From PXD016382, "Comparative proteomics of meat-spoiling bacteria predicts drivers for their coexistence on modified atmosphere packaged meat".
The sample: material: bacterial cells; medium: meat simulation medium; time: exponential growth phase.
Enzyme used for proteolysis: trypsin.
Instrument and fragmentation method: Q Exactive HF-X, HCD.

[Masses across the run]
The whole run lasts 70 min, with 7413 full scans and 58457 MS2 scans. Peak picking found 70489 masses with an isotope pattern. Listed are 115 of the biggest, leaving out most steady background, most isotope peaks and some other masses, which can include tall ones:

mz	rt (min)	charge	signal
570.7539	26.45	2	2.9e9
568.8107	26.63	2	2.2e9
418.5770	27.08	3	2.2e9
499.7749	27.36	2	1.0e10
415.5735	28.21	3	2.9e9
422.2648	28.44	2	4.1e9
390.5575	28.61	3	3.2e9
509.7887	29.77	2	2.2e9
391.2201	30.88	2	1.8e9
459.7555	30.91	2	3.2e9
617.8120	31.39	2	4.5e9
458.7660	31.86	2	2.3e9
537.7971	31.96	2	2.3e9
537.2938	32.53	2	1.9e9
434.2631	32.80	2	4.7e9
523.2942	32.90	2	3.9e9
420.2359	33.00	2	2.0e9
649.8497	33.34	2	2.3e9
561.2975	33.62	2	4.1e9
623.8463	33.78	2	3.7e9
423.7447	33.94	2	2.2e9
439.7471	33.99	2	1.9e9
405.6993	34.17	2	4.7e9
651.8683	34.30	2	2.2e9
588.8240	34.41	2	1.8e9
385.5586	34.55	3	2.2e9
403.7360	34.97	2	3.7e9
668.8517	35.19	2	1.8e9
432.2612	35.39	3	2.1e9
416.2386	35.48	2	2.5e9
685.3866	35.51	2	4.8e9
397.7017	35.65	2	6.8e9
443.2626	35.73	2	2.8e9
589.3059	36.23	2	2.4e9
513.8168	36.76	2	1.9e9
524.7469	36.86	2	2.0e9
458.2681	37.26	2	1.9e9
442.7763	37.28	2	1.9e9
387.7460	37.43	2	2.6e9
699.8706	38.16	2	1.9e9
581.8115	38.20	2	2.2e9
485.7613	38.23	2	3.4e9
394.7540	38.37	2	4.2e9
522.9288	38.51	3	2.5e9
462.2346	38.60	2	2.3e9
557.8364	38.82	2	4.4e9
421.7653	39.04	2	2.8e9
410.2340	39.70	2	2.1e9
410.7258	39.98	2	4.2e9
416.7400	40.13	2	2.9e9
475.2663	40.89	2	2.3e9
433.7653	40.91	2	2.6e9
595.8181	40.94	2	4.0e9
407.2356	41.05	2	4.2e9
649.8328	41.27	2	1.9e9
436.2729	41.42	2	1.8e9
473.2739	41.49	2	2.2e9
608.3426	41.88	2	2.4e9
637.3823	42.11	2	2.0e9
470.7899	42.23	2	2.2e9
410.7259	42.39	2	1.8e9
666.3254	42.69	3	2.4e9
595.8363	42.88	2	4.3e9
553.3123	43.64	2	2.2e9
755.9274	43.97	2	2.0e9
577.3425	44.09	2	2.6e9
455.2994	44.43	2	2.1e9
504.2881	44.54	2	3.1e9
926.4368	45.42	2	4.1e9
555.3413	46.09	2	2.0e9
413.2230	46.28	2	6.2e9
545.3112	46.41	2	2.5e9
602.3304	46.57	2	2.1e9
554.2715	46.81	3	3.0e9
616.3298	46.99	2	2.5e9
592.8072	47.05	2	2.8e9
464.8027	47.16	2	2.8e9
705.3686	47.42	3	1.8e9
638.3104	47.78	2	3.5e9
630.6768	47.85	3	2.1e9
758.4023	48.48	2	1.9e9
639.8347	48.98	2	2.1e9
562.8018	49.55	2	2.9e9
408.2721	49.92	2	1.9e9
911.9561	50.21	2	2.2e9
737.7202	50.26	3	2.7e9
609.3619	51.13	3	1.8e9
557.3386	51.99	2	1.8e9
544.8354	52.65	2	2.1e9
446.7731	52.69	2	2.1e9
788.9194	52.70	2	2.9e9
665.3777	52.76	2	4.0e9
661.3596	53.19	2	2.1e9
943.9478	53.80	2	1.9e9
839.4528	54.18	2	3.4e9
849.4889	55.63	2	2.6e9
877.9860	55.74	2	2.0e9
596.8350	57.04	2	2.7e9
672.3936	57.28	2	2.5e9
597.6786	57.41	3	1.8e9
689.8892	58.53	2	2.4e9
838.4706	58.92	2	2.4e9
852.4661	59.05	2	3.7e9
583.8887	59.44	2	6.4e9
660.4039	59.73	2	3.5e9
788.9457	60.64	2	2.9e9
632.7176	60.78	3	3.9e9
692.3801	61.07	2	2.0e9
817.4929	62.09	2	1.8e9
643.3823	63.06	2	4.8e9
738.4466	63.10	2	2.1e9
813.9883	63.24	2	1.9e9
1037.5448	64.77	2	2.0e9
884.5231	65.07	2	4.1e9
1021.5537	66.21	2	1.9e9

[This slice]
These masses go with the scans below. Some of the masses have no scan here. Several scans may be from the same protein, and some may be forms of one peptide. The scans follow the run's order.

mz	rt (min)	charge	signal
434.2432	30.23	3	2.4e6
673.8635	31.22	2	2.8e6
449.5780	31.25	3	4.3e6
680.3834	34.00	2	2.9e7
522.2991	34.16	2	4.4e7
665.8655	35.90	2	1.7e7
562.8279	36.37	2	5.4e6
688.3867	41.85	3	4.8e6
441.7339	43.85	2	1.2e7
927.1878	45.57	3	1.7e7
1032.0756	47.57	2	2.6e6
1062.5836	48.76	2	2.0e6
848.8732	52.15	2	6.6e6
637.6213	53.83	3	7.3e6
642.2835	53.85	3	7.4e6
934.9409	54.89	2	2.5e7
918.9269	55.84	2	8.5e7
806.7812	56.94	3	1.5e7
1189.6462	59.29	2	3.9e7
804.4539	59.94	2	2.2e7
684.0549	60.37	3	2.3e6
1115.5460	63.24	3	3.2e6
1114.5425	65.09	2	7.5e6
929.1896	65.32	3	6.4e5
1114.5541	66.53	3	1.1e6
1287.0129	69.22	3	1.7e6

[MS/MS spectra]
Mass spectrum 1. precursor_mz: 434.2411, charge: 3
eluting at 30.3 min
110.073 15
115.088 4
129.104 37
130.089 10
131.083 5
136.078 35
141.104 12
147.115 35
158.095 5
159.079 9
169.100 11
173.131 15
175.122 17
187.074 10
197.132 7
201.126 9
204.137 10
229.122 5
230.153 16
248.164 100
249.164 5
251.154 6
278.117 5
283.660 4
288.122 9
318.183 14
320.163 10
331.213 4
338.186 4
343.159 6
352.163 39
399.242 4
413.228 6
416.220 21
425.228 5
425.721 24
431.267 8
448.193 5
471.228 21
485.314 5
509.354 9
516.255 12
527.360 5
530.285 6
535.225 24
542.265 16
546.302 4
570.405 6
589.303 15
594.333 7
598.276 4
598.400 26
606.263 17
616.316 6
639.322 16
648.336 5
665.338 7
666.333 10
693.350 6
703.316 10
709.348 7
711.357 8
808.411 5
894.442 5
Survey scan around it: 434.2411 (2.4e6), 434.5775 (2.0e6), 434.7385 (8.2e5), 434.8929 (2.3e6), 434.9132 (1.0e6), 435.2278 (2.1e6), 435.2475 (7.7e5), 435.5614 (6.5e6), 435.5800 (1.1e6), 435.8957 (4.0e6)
Peak labels: 147.115 y(1), 448.193 y(4), 535.225 y(5), 606.263 y(6), 703.316 y(7), 352.163 y(7)^2+, 527.360 b(5), 598.400 b(6), 129.104 y(1)-H2O, 130.089 y(1)-NH3, 230.153 y(2)-CH4SO, 471.228 y(5)-CH4SO, 542.265 y(6)-CH4SO, 639.322 y(7)-CH4SO, 320.163 y(7)-CH4SO^2+, 343.159 y(7)-H2O^2+, 509.354 b(5)-H2O, 570.405 a(6)
Rank 1: KVVISAPASGD(-18.01)M(+15.99)K (likely); alternatively KVVISAPAS(-18.01)GDM(+15.99)K (unlikely)

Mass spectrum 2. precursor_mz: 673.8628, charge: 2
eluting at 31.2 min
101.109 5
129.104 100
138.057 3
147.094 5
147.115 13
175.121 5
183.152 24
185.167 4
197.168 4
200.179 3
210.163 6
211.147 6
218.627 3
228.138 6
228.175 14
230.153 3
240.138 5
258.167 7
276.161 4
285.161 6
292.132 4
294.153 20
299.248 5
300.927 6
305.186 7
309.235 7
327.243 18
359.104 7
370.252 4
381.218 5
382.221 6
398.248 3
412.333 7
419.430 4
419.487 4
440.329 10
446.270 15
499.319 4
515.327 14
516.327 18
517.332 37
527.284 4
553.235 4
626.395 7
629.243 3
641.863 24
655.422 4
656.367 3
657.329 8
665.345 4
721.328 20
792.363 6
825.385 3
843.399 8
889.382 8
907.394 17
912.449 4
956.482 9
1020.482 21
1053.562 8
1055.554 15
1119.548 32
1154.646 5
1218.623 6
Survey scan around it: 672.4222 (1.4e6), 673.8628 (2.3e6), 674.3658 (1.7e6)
Peak labels: 147.115 y(1), 294.153 y(2), 553.235 y(5), 721.328 y(7), 792.363 y(8), 907.394 y(9), 1020.482 y(10), 1119.548 y(11), 1218.623 y(12), 228.175 b(2), 327.243 b(3), 440.329 b(4), 626.395 b(6), 1053.562 b(11), 527.284 b(11)^2+, 129.104 y(1)-H2O, 230.153 y(2)-CH4SO, 657.329 y(7)-CH4SO, 843.399 y(9)-CH4SO, 889.382 y(9)-H2O, 956.482 y(10)-CH4SO, 1055.554 y(11)-CH4SO, 210.163 b(2)-H2O, 211.147 b(2)-NH3, 309.235 b(3)-H2O, 305.186 b(6)-NH3^2+, 101.109 a(1), 200.179 a(2), 299.248 a(3), 412.333 a(4), 641.863 parent-CH4SO^2+, 665.345 parent-NH3^2+, 240.138 int. APA
Rank 1: KVVIS(+27.99)APASGDM(+15.99)K (probable)

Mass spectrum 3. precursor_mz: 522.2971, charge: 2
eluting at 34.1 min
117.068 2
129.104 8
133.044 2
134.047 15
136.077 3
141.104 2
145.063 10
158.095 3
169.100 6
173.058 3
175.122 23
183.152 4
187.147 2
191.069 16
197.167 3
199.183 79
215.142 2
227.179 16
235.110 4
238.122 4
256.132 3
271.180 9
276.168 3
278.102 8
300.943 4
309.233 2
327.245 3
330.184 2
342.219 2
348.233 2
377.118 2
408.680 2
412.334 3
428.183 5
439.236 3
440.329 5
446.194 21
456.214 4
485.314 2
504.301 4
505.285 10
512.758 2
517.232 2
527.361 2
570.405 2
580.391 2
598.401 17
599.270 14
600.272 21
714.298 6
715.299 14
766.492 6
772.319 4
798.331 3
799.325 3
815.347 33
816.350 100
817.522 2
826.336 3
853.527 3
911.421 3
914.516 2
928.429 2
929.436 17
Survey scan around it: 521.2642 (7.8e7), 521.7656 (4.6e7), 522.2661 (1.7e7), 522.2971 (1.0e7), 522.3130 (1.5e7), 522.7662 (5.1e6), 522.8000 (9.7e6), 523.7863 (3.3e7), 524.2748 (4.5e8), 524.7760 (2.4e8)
Peak labels: 134.047 y(1), 191.069 y(2), 278.102 y(3), 446.194 y(5), 517.232 y(6), 327.245 b(3), 440.329 b(4), 527.361 b(5), 598.401 b(6), 348.233 b(7)^2+, 766.492 b(8), 853.527 b(9), 173.058 y(2)-H2O, 428.183 y(5)-H2O, 309.233 b(3)-H2O, 580.391 b(6)-H2O, 412.334 a(4), 570.405 a(6)
Rank 1: KVVISAPASGD (confident)

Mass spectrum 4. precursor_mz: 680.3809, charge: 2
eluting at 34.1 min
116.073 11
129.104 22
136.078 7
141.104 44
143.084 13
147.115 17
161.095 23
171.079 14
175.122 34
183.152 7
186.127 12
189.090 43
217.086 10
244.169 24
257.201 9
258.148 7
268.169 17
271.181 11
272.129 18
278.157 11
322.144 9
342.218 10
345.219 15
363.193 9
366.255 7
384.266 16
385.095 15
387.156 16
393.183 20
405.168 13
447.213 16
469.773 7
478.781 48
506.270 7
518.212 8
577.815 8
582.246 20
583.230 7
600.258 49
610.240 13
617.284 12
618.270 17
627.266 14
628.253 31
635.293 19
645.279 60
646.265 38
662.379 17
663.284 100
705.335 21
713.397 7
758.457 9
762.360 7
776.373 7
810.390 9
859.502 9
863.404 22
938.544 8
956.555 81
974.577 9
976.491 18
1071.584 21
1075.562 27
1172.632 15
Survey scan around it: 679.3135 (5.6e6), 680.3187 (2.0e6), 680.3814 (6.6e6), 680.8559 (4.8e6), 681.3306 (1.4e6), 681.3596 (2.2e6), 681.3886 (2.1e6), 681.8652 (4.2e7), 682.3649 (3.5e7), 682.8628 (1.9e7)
Peak labels: 147.115 y(1), 278.157 y(2), 393.183 y(3), 705.335 y(7), 776.373 y(8), 863.404 y(9), 976.491 y(10), 1075.562 y(11), 186.127 b(1), 384.266 b(3), 129.104 y(1)-H2O, 268.169 b(2)-NH3, 366.255 b(3)-H2O, 257.201 a(2)
Rank 1: (+57.02)-KVVISAPASGDMK (likely)

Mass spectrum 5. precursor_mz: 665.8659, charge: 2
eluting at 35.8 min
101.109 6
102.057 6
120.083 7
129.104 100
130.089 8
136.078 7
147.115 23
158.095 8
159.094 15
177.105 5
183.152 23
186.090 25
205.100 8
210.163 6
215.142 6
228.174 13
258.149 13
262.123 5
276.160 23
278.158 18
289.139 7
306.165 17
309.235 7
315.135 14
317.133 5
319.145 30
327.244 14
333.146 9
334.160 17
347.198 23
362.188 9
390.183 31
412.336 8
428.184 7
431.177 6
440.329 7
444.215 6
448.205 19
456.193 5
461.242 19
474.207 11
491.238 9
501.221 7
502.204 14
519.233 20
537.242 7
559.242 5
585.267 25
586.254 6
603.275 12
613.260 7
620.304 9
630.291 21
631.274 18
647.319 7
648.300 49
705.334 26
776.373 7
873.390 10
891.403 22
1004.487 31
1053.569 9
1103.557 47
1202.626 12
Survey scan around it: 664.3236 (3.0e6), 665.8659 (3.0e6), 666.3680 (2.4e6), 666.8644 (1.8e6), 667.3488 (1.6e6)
Compared with scan 2, this peptide measures about 15.99 Da lighter. Shared peaks include scan 2's b(2), b(3), b(4), b(11) and y(1). Shifted by that mass: that scan's y(2) to 278.158, y(5) to 537.242, y(7) to 705.334, y(8) to 776.373, y(9) to 891.403.
Peak labels: 147.115 y(1), 278.158 y(2), 537.242 y(5), 705.334 y(7), 776.373 y(8), 891.403 y(9), 1004.487 y(10), 1103.557 y(11), 1202.626 y(12), 228.174 b(2), 327.244 b(3), 440.329 b(4), 1053.569 b(11), 129.104 y(1)-H2O, 130.089 y(1)-NH3, 519.233 y(5)-H2O, 873.390 y(9)-H2O, 210.163 b(2)-H2O, 309.235 b(3)-H2O, 101.109 a(1), 412.336 a(4), 428.184 int. PASGD
Rank 1: KVVIS(+27.99)APASGDMK (probable)

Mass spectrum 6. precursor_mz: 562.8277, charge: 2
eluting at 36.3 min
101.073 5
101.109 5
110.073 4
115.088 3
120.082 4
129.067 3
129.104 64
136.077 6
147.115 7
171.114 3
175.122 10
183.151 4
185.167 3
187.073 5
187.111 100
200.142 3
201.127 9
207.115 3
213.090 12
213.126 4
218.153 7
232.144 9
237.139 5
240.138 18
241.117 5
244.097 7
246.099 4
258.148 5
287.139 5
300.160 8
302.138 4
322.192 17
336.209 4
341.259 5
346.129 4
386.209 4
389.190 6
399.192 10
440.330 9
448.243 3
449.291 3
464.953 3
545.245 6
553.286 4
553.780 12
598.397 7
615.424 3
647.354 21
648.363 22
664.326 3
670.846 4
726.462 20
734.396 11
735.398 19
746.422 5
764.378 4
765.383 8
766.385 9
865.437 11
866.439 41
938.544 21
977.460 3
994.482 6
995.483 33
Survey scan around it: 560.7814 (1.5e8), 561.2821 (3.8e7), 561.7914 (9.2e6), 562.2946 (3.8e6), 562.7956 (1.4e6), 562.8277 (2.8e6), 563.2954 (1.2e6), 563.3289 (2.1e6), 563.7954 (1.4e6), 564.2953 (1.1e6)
Peak labels: 187.111 y(2), 302.138 y(3), 399.192 y(4), 341.259 b(3), 440.330 b(4), 598.397 b(6), 726.462 b(7), 938.544 b(9), 766.385 y(8)-H2O, 866.439 y(9)-NH3, 101.109 a(1), 240.138 int. VSA-H2O, 258.148 int. VSA, 287.139 int. SAQ, 386.209 int. VSAQ, 101.073 imm. Q
Rank 1: KLVVSAQPDPA (confident)

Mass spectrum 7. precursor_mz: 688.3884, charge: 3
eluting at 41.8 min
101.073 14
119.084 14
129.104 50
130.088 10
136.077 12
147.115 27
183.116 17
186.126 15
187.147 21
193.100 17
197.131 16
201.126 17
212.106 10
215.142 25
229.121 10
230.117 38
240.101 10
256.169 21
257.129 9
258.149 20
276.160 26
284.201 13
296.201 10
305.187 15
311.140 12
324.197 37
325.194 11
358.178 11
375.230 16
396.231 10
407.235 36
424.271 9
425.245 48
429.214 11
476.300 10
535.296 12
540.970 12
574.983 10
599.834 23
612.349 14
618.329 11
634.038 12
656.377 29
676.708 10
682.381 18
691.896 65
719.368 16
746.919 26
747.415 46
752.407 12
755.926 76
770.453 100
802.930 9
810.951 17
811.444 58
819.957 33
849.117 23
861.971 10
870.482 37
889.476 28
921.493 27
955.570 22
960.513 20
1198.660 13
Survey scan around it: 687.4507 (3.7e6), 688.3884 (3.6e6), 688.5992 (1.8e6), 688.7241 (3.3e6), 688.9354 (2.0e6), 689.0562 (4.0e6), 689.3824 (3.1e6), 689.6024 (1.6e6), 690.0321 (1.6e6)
Peak labels: 147.115 y(1), 276.160 y(2), 375.230 y(3), 770.453 y(7), 955.570 y(9), 1198.660 y(11), 599.834 y(11)^2+, 656.377 y(12)^2+, 691.896 y(13)^2+, 755.926 y(14)^2+, 819.957 y(15)^2+, 870.482 y(16)^2+, 324.197 b(3), 425.245 b(4), 752.407 b(7), 129.104 y(1)-H2O, 130.088 y(1)-NH3, 258.149 y(2)-H2O, 746.919 y(14)-H2O^2+, 747.415 y(14)-NH3^2+, 810.951 y(15)-H2O^2+, 811.444 y(15)-NH3^2+, 861.971 y(16)-NH3^2+, 193.100 b(2)-H2O, 407.235 b(4)-H2O, 535.296 b(5)-H2O, 183.116 a(2), 296.201 a(3), 682.381 parent-H2O^3+, 186.126 int. GK, 187.147 int. LT-CO, 197.131 int. LT-H2O, 201.126 int. VE-CO, 212.106 int. TQ-H2O, 215.142 int. LT, 229.121 int. VE, 230.117 int. TQ, 257.129 int. QQ, 358.178 int. TQQ, 396.231 int. PANI, 429.214 int. TQQA, 101.073 imm. Q
Rank 1: (-18.01)-EVLTQQALNEGKPANIVEK (likely)

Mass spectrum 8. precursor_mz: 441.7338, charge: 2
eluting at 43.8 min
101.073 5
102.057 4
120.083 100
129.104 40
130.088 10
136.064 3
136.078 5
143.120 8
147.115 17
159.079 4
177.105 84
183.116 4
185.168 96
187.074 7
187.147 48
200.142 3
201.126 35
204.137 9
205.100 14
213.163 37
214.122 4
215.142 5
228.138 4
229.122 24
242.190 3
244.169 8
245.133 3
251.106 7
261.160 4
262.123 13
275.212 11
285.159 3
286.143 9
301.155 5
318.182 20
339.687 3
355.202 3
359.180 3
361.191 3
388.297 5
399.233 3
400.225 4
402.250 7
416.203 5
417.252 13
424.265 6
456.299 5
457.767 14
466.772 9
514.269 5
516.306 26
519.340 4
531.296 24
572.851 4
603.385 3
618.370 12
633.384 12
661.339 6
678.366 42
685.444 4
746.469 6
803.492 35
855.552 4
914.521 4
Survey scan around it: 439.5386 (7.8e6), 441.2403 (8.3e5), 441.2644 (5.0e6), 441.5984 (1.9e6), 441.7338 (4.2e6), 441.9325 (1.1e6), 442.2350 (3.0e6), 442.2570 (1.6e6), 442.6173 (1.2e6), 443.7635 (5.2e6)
Peak labels: 147.115 y(1), 204.137 y(2), 318.182 y(3), 417.252 y(4), 531.296 y(5), 678.366 y(6), 339.687 y(6)^2+, 205.100 b(2), 129.104 y(1)-H2O, 130.088 y(1)-NH3, 301.155 y(3)-NH3, 400.225 y(4)-NH3, 514.269 y(5)-NH3, 661.339 y(6)-NH3, 177.105 a(2), 361.191 int. FNV, 120.083 imm. F
Rank 1: GFFNVNGK (confident)

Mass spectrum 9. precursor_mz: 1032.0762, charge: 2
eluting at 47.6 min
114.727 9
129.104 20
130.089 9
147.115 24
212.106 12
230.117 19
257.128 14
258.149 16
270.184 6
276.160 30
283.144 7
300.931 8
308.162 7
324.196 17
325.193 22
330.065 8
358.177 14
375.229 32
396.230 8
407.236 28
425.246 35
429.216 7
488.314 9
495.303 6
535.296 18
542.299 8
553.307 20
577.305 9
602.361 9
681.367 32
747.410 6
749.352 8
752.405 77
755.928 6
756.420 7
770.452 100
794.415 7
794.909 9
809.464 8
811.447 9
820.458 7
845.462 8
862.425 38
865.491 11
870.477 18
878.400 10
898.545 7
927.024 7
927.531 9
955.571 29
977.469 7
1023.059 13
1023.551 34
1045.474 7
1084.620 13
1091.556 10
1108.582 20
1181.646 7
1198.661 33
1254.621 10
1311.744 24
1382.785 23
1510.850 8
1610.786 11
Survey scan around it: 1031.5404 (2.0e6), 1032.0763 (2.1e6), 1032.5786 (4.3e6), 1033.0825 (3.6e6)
Peak labels: 147.115 y(1), 276.160 y(2), 375.229 y(3), 488.314 y(4), 602.361 y(5), 770.452 y(7), 898.545 y(8), 955.571 y(9), 1084.620 y(10), 1198.661 y(11), 1311.744 y(12), 1382.785 y(13), 1510.850 y(14), 755.928 y(14)^2+, 870.477 y(16)^2+, 927.024 y(17)^2+, 324.196 b(3), 425.246 b(4), 553.307 b(5), 681.367 b(6), 752.405 b(7), 865.491 b(8), 1108.582 b(10), 129.104 y(1)-H2O, 130.089 y(1)-NH3, 258.149 y(2)-H2O, 747.410 y(14)-NH3^2+, 811.447 y(15)-NH3^2+, 407.236 b(4)-H2O, 535.296 b(5)-H2O, 1091.556 b(10)-NH3, 212.106 int. TQ-H2O, 230.117 int. TQ, 257.128 int. QQ, 283.144 int. PAN, 358.177 int. TQQ, 396.230 int. PANI, 429.216 int. TQQA, 495.303 int. PANIV, 927.531 y(17)^2+ isotope
Rank 1: (-18.01)-EVLTQQALNEGKPANIVEK (likely)

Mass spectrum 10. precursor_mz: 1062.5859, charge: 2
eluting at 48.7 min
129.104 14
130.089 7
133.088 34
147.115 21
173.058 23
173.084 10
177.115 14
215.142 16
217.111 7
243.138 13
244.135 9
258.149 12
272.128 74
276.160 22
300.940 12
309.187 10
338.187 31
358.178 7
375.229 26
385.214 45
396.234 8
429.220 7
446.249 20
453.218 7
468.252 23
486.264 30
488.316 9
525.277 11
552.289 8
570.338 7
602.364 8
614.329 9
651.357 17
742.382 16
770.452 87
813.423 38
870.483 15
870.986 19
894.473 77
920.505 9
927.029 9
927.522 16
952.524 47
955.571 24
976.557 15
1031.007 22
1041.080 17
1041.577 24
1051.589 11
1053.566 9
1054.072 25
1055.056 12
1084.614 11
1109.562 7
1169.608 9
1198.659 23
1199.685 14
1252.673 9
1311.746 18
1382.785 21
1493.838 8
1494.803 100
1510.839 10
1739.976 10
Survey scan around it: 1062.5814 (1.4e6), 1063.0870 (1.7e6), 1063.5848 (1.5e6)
Peak labels: 147.115 y(1), 276.160 y(2), 375.229 y(3), 488.316 y(4), 602.364 y(5), 770.452 y(7), 955.571 y(9), 1084.614 y(10), 1198.659 y(11), 1311.746 y(12), 1382.785 y(13), 1510.839 y(14), 870.483 y(16)^2+, 927.029 y(17)^2+, 976.557 y(18)^2+, 173.058 b(1), 272.128 b(2), 385.214 b(3), 486.264 b(4), 614.329 b(5), 742.382 b(6), 813.423 b(7), 1169.608 b(10), 129.104 y(1)-H2O, 130.089 y(1)-NH3, 258.149 y(2)-H2O, 468.252 b(4)-H2O, 244.135 a(2), 1054.072 parent-NH3^2+, 215.142 int. LT, 358.178 int. TQQ, 870.986 y(16)^2+ isotope
Rank 1: (+43.01)-EVLTQQALNEGKPANIVEK (probable)

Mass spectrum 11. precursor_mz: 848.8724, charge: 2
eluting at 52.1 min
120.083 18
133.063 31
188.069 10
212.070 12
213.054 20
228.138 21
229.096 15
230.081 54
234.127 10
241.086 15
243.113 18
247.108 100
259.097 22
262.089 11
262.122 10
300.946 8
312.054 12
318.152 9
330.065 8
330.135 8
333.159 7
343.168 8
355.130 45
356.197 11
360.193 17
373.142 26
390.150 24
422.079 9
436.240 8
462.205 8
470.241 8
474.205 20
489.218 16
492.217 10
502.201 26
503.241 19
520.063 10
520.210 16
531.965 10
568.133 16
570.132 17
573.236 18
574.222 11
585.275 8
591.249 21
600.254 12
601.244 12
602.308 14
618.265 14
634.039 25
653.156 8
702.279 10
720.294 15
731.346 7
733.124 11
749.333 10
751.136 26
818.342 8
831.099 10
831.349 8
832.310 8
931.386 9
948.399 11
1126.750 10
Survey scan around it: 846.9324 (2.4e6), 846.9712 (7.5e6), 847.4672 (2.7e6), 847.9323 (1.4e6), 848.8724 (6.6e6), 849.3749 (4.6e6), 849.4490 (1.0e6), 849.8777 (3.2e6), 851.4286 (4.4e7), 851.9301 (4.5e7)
Peak labels: 133.063 y(1), 247.108 y(2), 360.193 y(3), 749.333 y(6), 259.097 b(2), 373.142 b(3), 520.210 b(4), 591.249 b(5), 720.294 b(6), 948.399 b(8), 229.096 y(2)-H2O, 230.081 y(2)-NH3, 343.168 y(3)-NH3, 470.241 y(4)-H2O, 585.275 y(5)-NH3, 241.086 b(2)-H2O, 355.130 b(3)-H2O, 502.201 b(4)-H2O, 573.236 b(5)-H2O, 574.222 b(5)-NH3, 702.279 b(6)-H2O, 832.310 b(7)-NH3, 931.386 b(8)-NH3, 492.217 a(4), 228.138 int. IN, 234.127 int. NF-CO, 243.113 int. NQ, 262.089 int. M(+15.99)N, 262.122 int. NF, 330.135 int. AEE, 333.159 int. NFA, 356.197 int. NQI, 390.150 int. M(+15.99)NQ, 462.205 int. ENFA, 489.218 int. VM(+15.99)NQ, 120.083 imm. F
Rank 1: EENFAEEVM(+15.99)NQINN (confident)

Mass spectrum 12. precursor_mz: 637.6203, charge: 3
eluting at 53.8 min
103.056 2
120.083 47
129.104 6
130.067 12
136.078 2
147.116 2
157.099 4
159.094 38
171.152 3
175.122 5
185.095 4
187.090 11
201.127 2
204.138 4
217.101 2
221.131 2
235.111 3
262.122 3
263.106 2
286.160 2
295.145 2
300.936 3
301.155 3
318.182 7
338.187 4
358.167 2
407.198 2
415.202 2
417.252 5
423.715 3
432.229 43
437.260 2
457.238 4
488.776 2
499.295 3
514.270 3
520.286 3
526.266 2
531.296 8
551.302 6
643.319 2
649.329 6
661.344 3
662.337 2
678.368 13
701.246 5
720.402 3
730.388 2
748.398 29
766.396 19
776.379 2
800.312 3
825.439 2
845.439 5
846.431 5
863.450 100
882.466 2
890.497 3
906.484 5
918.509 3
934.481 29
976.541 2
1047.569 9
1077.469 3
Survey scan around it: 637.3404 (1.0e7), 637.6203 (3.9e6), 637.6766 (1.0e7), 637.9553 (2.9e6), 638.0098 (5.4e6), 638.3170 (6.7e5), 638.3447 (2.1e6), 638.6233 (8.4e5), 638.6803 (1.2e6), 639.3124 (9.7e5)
Against scan 8, the neutral mass is about 1028.39 Da heavier. The peaks in common include scan 8's y(1), y(2), y(3), y(4), y(5) and y(6).
Peak labels: 147.116 y(1), 204.138 y(2), 318.182 y(3), 417.252 y(4), 531.296 y(5), 678.368 y(6), 825.439 y(7), 882.466 y(8), 263.106 b(2), 701.246 b(6), 800.312 b(7), 129.104 y(1)-H2O, 301.155 y(3)-NH3, 514.270 y(5)-NH3, 661.344 y(6)-NH3, 235.111 a(2), 120.083 imm. F
Rank 1: FDGEVEVNDGFFNVNGK + an aluminium ion in place of three protons (+23.958 Da) (site open) (likely)

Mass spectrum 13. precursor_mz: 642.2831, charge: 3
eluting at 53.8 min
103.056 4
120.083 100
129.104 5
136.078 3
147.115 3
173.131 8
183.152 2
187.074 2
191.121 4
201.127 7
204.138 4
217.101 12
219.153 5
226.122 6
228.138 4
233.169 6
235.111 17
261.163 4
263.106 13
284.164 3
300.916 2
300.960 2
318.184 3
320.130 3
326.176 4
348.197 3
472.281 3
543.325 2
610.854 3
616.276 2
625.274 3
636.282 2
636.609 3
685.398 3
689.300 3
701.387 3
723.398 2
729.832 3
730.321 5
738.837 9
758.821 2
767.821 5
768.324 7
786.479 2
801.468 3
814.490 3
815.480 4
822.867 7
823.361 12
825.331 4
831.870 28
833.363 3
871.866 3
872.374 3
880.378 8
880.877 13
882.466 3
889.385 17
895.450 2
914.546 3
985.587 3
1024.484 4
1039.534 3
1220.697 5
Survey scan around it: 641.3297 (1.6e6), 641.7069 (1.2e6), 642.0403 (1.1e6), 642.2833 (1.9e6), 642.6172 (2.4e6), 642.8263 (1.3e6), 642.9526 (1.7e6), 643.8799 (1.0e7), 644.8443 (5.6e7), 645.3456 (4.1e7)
Peak labels: 147.115 y(1), 204.138 y(2), 318.184 y(3), 882.466 y(8), 689.300 y(12)^2+, 738.837 y(13)^2+, 831.870 y(15)^2+, 889.385 y(16)^2+, 263.106 b(2), 320.130 b(3), 129.104 y(1)-H2O, 729.832 y(13)-H2O^2+, 730.321 y(13)-NH3^2+, 822.867 y(15)-H2O^2+, 823.361 y(15)-NH3^2+, 880.378 y(16)-H2O^2+, 880.877 y(16)-NH3^2+, 235.111 a(2), 636.282 parent-H2O^3+, 636.609 parent-NH3^3+, 187.074 int. GE, 120.083 imm. F
Rank 1: FDGEVEVNDGFFNVNGK and a calcium ion in place of two protons (+37.947 Da), position not fixed by the fragments (possible)

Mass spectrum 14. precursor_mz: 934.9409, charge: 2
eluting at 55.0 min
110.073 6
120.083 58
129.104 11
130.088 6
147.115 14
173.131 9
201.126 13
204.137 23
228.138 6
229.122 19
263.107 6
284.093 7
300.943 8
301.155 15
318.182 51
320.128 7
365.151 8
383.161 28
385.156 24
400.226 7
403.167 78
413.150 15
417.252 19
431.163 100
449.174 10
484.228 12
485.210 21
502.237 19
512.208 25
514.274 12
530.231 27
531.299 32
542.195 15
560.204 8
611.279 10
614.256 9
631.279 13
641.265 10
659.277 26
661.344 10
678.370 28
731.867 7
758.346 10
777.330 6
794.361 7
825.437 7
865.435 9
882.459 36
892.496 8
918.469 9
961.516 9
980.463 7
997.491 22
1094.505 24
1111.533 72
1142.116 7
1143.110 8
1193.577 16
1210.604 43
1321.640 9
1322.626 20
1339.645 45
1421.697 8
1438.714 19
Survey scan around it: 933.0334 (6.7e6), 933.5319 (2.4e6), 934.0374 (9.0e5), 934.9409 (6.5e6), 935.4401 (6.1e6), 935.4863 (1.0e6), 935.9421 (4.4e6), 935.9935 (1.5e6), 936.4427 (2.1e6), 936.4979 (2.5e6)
Against scan 8, this peptide measures about 986.41 Da heavier. The peaks in common include that scan's y(1), y(2), y(3), y(4), y(5) and y(6).
Peak labels: 147.115 y(1), 204.137 y(2), 318.182 y(3), 417.252 y(4), 531.299 y(5), 678.370 y(6), 825.437 y(7), 882.459 y(8), 997.491 y(9), 1111.533 y(10), 1210.604 y(11), 1339.645 y(12), 1438.714 y(13), 263.107 b(2), 320.128 b(3), 431.163 b(4), 530.231 b(5), 659.277 b(6), 758.346 b(7), 129.104 y(1)-H2O, 130.088 y(1)-NH3, 301.155 y(3)-NH3, 400.226 y(4)-NH3, 514.274 y(5)-NH3, 661.344 y(6)-NH3, 865.435 y(8)-NH3, 980.463 y(9)-NH3, 1094.505 y(10)-NH3, 1193.577 y(11)-NH3, 1321.640 y(12)-H2O, 1322.626 y(12)-NH3, 1421.697 y(13)-NH3, 413.150 b(4)-H2O, 641.265 b(6)-H2O, 403.167 a(4), 502.237 a(5), 631.279 a(6), 201.126 int. VE-CO, 229.122 int. VE, 284.093 int. DGE(-18.01), 383.161 int. DGE(-18.01)V, 120.083 imm. F
Rank 1: FDGE(-18.01)VEVNDGFFNVNGK (probable)

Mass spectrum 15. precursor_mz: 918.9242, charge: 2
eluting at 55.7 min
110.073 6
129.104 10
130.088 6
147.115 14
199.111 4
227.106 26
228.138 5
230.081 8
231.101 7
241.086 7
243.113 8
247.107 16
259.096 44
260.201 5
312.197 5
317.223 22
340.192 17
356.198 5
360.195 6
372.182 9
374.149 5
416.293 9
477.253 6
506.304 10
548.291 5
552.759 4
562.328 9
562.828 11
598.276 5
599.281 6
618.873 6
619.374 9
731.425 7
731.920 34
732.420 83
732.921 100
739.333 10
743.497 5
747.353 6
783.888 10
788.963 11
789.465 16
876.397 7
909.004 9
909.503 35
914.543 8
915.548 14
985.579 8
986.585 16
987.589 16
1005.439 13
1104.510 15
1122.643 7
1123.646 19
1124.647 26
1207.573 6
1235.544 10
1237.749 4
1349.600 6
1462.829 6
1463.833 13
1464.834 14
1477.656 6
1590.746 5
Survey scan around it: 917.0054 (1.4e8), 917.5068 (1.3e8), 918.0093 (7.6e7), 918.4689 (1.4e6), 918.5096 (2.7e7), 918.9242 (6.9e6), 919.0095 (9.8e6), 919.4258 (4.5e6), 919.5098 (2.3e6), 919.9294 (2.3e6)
Peak labels: 247.107 y(2), 360.195 y(3), 747.353 b(6), 876.397 b(7), 1005.439 b(8), 1104.510 b(9), 552.759 b(9)^2+, 1235.544 b(10), 1349.600 b(11), 1477.656 b(12), 739.333 b(12)^2+, 1590.746 b(13), 230.081 y(2)-NH3
Rank 1: REENFAEEVMNQINN (probable)

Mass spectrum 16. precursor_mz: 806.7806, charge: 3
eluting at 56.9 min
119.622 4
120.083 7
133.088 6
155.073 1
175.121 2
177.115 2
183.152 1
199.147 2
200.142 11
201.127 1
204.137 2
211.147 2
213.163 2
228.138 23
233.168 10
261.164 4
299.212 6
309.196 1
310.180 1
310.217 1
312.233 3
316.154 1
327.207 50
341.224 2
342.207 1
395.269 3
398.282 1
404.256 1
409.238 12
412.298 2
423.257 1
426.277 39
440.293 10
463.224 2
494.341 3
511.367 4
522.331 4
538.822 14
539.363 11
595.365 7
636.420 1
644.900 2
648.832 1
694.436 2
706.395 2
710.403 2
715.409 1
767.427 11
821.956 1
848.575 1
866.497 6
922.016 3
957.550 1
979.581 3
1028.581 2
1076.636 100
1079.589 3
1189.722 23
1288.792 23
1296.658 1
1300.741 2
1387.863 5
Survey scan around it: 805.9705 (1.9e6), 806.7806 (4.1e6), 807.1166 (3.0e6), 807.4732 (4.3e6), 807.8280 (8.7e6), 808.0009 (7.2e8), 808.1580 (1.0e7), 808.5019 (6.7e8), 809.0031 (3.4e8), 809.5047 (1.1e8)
Peak labels: 204.137 y(2), 404.256 y(4), 715.409 y(7), 957.550 y(9), 1300.741 y(12), 821.956 y(15)^2+, 922.016 y(17)^2+, 1079.589 y(20)^2+, 261.164 b(2), 463.224 b(4), 706.395 y(13)-NH3^2+, 233.168 a(2), 120.083 imm. F
Rank 1: FLSDISLVDQPFVKNPDVTVGK (probable)

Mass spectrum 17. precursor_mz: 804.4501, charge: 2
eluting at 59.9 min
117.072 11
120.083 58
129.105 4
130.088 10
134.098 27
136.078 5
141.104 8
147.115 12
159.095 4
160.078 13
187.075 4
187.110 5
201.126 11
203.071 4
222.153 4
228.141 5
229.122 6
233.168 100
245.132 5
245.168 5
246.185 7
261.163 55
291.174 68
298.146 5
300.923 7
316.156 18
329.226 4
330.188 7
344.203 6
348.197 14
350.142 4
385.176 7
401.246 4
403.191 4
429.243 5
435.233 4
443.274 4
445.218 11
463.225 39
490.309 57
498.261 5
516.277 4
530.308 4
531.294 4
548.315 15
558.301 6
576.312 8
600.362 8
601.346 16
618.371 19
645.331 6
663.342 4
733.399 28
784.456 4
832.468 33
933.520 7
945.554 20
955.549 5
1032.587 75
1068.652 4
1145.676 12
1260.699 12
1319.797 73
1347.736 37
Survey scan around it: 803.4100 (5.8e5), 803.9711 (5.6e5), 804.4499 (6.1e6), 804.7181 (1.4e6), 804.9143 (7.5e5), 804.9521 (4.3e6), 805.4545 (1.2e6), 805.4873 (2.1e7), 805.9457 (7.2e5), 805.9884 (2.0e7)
Compared with scan 16, this peptide measures about 810.43 Da lighter. Shared peaks include scan 16's b(2) and b(4). Moved by the same mass: that scan's y(9) to 147.115 (y(1) here), y(12) to 490.309 (y(4) here).
Peak labels: 147.115 y(1), 246.185 y(2), 490.309 y(4), 618.371 y(5), 733.399 y(6), 832.468 y(7), 945.554 y(8), 1032.587 y(9), 1145.676 y(10), 1260.699 y(11), 1347.736 y(12), 261.163 b(2), 348.197 b(3), 463.225 b(4), 576.312 b(5), 663.342 b(6), 129.105 y(1)-H2O, 130.088 y(1)-NH3, 601.346 y(5)-NH3, 330.188 b(3)-H2O, 445.218 b(4)-H2O, 558.301 b(5)-H2O, 645.331 b(6)-H2O, 233.168 a(2), 435.233 a(4), 548.315 a(5), 201.126 int. LS, 203.071 int. SD, 229.122 int. DI, 245.132 int. PF, 298.146 int. LSD-H2O, 316.156 int. LSD, 344.203 int. PFV, 403.191 int. SDIS, 429.243 int. LSDI, 120.083 imm. F
Rank 1: FLSDISLVDQPFVK (confident)

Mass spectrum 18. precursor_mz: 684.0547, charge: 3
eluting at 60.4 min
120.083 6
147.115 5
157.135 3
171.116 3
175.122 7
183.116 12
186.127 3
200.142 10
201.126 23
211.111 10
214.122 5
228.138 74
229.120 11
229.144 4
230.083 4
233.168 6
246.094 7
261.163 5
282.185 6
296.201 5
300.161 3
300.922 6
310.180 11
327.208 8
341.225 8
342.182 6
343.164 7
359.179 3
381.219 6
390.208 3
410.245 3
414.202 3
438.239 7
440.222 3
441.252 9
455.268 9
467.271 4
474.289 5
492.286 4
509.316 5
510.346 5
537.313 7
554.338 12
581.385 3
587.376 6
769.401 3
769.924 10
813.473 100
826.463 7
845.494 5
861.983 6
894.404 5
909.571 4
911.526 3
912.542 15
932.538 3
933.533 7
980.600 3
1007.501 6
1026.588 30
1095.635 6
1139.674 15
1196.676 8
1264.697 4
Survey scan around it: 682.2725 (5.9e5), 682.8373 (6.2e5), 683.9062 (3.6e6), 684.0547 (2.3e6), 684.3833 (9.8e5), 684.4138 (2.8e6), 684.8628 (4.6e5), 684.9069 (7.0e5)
Peak labels: 147.115 y(1), 510.346 y(4), 581.385 y(5), 909.571 y(8), 980.600 y(9), 1095.635 y(10), 1196.676 y(11), 769.924 y(14)^2+, 826.463 y(15)^2+, 861.983 y(16)^2+, 911.526 y(17)^2+, 229.120 b(2), 211.111 b(2)-H2O, 310.180 b(3)-H2O, 381.219 b(4)-H2O, 201.126 a(2)
Rank 1: EVVAINDLTDASQLAHLLK (confident)

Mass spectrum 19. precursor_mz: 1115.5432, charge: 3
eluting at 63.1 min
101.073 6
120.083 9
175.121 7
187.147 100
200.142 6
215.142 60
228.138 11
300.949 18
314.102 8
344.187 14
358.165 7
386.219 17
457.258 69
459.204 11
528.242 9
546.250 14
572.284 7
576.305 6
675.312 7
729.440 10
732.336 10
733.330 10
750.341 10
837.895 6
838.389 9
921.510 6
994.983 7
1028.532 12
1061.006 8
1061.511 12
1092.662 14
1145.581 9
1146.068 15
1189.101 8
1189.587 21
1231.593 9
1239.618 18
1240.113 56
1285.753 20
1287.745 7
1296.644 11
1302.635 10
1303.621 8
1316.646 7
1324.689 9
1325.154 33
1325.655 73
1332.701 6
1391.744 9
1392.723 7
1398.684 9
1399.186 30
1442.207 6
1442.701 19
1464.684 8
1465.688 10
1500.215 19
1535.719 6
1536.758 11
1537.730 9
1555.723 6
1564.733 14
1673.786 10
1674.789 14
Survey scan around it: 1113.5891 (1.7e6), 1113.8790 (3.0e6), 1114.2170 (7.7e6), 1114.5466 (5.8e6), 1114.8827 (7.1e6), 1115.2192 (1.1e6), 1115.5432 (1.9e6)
Peak labels: 175.121 y(1), 386.219 y(3), 457.258 y(4), 572.284 y(5), 1028.532 y(9), 1464.684 y(13), 1535.719 y(14), 1303.621 y(24)^2+, 215.142 b(2), 1555.723 y(29)-NH3^2+, 1189.587 b(12)-H2O, 187.147 a(2), 101.073 imm. Q, 120.083 imm. F, 1465.688 y(13) isotope
Rank 1: TLDDSFGITSGLM(+15.99)TTIHAYTGDQNTLDAPNR picked at isotope +3 (likely); alternatively TLDDSFGITSGLMTTIH(+15.99)AYTGDQNTLDAPNR picked at isotope +3 (unlikely); alternatively TLDDSFGITSGLM(+15.99)TTIHAYTGDQN(+0.98)TLDAPNR picked at isotope +2 (unlikely)

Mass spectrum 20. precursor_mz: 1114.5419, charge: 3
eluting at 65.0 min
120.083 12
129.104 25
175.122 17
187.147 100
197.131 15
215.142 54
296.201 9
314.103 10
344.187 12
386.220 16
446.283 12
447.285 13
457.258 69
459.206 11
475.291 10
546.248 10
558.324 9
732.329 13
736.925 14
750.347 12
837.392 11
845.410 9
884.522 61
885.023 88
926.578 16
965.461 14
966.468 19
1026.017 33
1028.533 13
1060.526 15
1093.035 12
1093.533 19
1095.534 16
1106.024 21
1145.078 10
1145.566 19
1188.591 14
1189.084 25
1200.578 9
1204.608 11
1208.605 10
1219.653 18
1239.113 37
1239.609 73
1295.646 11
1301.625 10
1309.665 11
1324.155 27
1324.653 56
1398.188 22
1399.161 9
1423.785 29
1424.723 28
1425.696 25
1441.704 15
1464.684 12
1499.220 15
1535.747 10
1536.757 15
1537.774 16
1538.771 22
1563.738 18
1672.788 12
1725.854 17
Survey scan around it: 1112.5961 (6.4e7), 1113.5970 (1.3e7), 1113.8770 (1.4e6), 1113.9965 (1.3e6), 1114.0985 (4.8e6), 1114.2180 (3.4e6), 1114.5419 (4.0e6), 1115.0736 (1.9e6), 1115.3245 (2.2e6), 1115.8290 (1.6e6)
Peak labels: 175.122 y(1), 386.220 y(3), 457.258 y(4), 1028.533 y(9), 1200.578 y(11), 1301.625 y(12), 1464.684 y(13), 1672.788 y(15), 215.142 b(2), 197.131 b(2)-H2O, 187.147 a(2), 120.083 imm. F
Rank 1: TLDDSFGITSGLM(+15.99)TTIHAYTGDQNTLDAPNR (probable)

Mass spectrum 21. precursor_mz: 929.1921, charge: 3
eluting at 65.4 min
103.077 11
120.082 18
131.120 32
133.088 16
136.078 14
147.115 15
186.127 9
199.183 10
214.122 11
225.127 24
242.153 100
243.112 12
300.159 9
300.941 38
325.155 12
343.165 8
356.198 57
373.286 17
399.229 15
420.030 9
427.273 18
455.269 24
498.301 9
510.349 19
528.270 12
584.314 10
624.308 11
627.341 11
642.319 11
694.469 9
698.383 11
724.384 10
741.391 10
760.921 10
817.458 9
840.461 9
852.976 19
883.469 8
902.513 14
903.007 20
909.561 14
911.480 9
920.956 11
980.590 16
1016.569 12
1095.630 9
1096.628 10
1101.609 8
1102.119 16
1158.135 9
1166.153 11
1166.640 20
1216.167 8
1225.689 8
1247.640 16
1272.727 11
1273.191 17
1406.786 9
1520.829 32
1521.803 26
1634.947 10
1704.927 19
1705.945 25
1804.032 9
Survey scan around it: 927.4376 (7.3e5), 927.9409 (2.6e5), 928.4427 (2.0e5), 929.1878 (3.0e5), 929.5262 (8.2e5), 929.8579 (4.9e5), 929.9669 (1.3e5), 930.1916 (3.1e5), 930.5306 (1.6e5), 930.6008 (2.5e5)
Peak labels: 147.115 y(1), 373.286 y(3), 510.349 y(4), 694.469 y(6), 909.561 y(8), 980.590 y(9), 1095.630 y(10), 1406.786 y(13), 1520.829 y(14), 760.921 y(14)^2+, 817.458 y(15)^2+, 1704.927 y(16), 852.976 y(16)^2+, 1804.032 y(17), 902.513 y(17)^2+, 1016.569 y(19)^2+, 1101.609 y(21)^2+, 1166.153 y(22)^2+, 1272.727 y(24)^2+, 242.153 b(2), 356.198 b(3), 455.269 b(4), 584.314 b(5), 883.469 b(8), 225.127 b(2)-NH3, 624.308 b(6)-NH3, 427.273 a(4), 186.127 int. NV-CO, 214.122 int. NV, 243.112 int. QN, 300.159 int. EGL, 325.155 int. IND(-18.01), 343.165 int. NVE, 399.229 int. VEGL, 903.007 y(17)^2+ isotope, 1096.628 y(10) isotope, 1102.119 y(21)^2+ isotope, 1705.945 y(16) isotope
Rank 1: IQNVEGLEVVAIND(-18.01)LTDASQLAHLLK (possible); alternatively IQNVEGLEVVAINDLT(-18.01)DASQLAHLLK (possible)

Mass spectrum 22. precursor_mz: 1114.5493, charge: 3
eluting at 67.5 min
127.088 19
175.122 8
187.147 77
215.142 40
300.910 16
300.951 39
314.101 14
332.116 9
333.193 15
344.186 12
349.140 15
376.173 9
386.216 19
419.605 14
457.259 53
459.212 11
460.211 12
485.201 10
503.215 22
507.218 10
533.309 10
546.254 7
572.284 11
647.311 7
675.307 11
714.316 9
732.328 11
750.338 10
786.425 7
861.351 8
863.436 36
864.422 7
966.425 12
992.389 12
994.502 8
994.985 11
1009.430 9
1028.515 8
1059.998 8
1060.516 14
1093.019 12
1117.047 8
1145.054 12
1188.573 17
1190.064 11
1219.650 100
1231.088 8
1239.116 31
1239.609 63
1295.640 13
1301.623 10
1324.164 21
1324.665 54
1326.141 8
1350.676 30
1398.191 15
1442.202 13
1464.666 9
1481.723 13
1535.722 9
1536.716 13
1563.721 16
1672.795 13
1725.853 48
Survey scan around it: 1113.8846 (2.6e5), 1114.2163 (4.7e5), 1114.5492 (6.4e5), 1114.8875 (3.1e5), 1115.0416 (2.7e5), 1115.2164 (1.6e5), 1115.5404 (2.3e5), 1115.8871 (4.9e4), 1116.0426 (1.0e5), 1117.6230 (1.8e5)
The same precursor as scan 20, but 3 min later. Recurring here: scan 20's b(2), y(1), y(3), y(4), y(9), y(12), y(13) and y(15).
Peak labels: 175.122 y(1), 386.216 y(3), 457.259 y(4), 572.284 y(5), 786.425 y(7), 1028.515 y(9), 1301.623 y(12), 1464.666 y(13), 1535.722 y(14), 1672.795 y(15), 994.502 y(18)^2+, 215.142 b(2), 187.147 a(2), 1536.716 y(14) isotope
Rank 1: TLDDSFGITSGLM(+15.99)TTIHAYTGDQNTLDAPNR (probable)

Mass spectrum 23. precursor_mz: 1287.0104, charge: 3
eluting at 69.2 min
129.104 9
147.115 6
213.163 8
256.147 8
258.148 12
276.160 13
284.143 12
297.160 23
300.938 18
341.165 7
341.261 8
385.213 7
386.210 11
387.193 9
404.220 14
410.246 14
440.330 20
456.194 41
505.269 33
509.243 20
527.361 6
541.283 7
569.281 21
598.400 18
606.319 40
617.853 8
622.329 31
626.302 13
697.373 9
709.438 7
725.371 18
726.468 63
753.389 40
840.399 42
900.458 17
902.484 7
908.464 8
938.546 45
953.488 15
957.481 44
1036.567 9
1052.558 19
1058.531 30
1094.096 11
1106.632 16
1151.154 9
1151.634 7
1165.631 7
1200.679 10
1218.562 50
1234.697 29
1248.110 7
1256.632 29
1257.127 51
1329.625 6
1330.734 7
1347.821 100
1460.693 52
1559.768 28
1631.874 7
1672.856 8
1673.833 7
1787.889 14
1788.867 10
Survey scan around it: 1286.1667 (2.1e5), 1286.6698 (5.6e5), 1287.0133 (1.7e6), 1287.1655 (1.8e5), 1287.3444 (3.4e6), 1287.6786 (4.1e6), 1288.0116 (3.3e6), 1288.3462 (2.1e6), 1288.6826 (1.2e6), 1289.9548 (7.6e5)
Against scan 6, the neutral mass is about 2734.37 Da heavier. Shared peaks include scan 6's b(3), b(4), b(6), b(7) and b(9).
Peak labels: 147.115 y(1), 276.160 y(2), 404.220 y(3), 505.269 y(4), 606.319 y(5), 753.389 y(6), 900.458 y(7), 957.481 y(8), 1058.531 y(9), 1218.562 y(10), 1460.693 y(12), 1559.768 y(13), 1672.856 y(14), 1787.889 y(15), 1256.632 y(22)^2+, 341.261 b(3), 440.330 b(4), 527.361 b(5), 598.400 b(6), 726.468 b(7), 938.546 b(9), 1106.632 b(11), 1234.697 b(12), 617.853 b(12)^2+, 1036.567 b(20)^2+, 1094.096 b(21)^2+, 129.104 y(1)-H2O, 258.148 y(2)-H2O, 386.210 y(3)-H2O, 387.193 y(3)-NH3, 1248.110 y(22)-NH3^2+, 709.438 b(7)-NH3, 213.163 int. LV, 256.147 int. PW-CO, 284.143 int. PW, 297.160 int. AQP, 341.165 int. PWG, 385.213 int. DLGV, 410.246 int. PAQI, 456.194 int. PWGD, 509.243 int. PDPAQ, 569.281 int. PWGDL, 622.329 int. PDPAQI, 626.302 int. PWGDLG, 1257.127 y(22)^2+ isotope
Rank 1: KLVVSAQPDPAQIPWGDLGVDIVLEC(+57.02)TGFFTTQEK (confident)

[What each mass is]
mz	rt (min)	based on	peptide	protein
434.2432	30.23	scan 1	KVVISAPASGD(-18.01)M(+15.99)K (site uncertain)	gap
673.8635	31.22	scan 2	KVVIS(+27.99)APASGDM(+15.99)K	gap
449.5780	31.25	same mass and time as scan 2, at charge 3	KVVIS(+27.99)APASGDM(+15.99)K	gap
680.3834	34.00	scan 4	(+57.02)-KVVISAPASGDMK (uncertain)	gap, if the peptide is right
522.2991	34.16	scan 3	KVVISAPASGD	gap
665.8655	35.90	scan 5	KVVIS(+27.99)APASGDMK	gap
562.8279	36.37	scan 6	KLVVSAQPDPA	gap
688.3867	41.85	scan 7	(-18.01)-EVLTQQALNEGKPANIVEK (uncertain)	tsf, if the peptide is right
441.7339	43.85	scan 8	GFFNVNGK	gap
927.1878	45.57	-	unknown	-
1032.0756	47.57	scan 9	(-18.01)-EVLTQQALNEGKPANIVEK (uncertain)	tsf, if the peptide is right
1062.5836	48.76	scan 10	(+43.01)-EVLTQQALNEGKPANIVEK	tsf
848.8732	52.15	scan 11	EENFAEEVM(+15.99)NQINN	tsf
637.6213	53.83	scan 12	FDGEVEVNDGFFNVNGK, carrying an aluminium ion in place of three protons (+23.958 Da) at an undetermined site (uncertain)	gap, if the peptide is right
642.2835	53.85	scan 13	FDGEVEVNDGFFNVNGK + a calcium ion in place of two protons (+37.947 Da) (site open) (only a guess)	gap, if the peptide is right
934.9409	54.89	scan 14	FDGE(-18.01)VEVNDGFFNVNGK	gap
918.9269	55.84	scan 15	REENFAEEVMNQINN	tsf
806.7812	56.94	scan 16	FLSDISLVDQPFVKNPDVTVGK	tsf
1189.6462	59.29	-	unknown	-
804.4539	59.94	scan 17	FLSDISLVDQPFVK	tsf
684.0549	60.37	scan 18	EVVAINDLTDASQLAHLLK	gap
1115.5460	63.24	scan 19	TLDDSFGITSGLM(+15.99)TTIHAYTGDQNTLDAPNR picked at isotope +3 (modification uncertain)	a variant or close relative of gap
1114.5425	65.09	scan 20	TLDDSFGITSGLM(+15.99)TTIHAYTGDQNTLDAPNR	a variant or close relative of gap
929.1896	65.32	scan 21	IQNVEGLEVVAIND(-18.01)LTDASQLAHLLK (site uncertain)	gap
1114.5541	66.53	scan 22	TLDDSFGITSGLM(+15.99)TTIHAYTGDQNTLDAPNR	a variant or close relative of gap
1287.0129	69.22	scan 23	KLVVSAQPDPAQIPWGDLGVDIVLEC(+57.02)TGFFTTQEK	gap

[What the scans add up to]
- Scans 1, 2, 3, 5, 6, 8, 14, 18, 19, 20, 21, 22 and 23: 9 peptides of Glyceraldehyde-3-phosphate dehydrogenase (gap, A0A1D2K175) or of its close relatives. Scans 4, 12 and 13 may belong here too.
- Scans 10, 11, 15, 16 and 17: 5 peptides of Elongation factor Ts (tsf, A0A1D2K631). These scans cover residues 208-226, 235-256 and 280-294 of its 294 residues. Scans 7 and 9 may belong here too.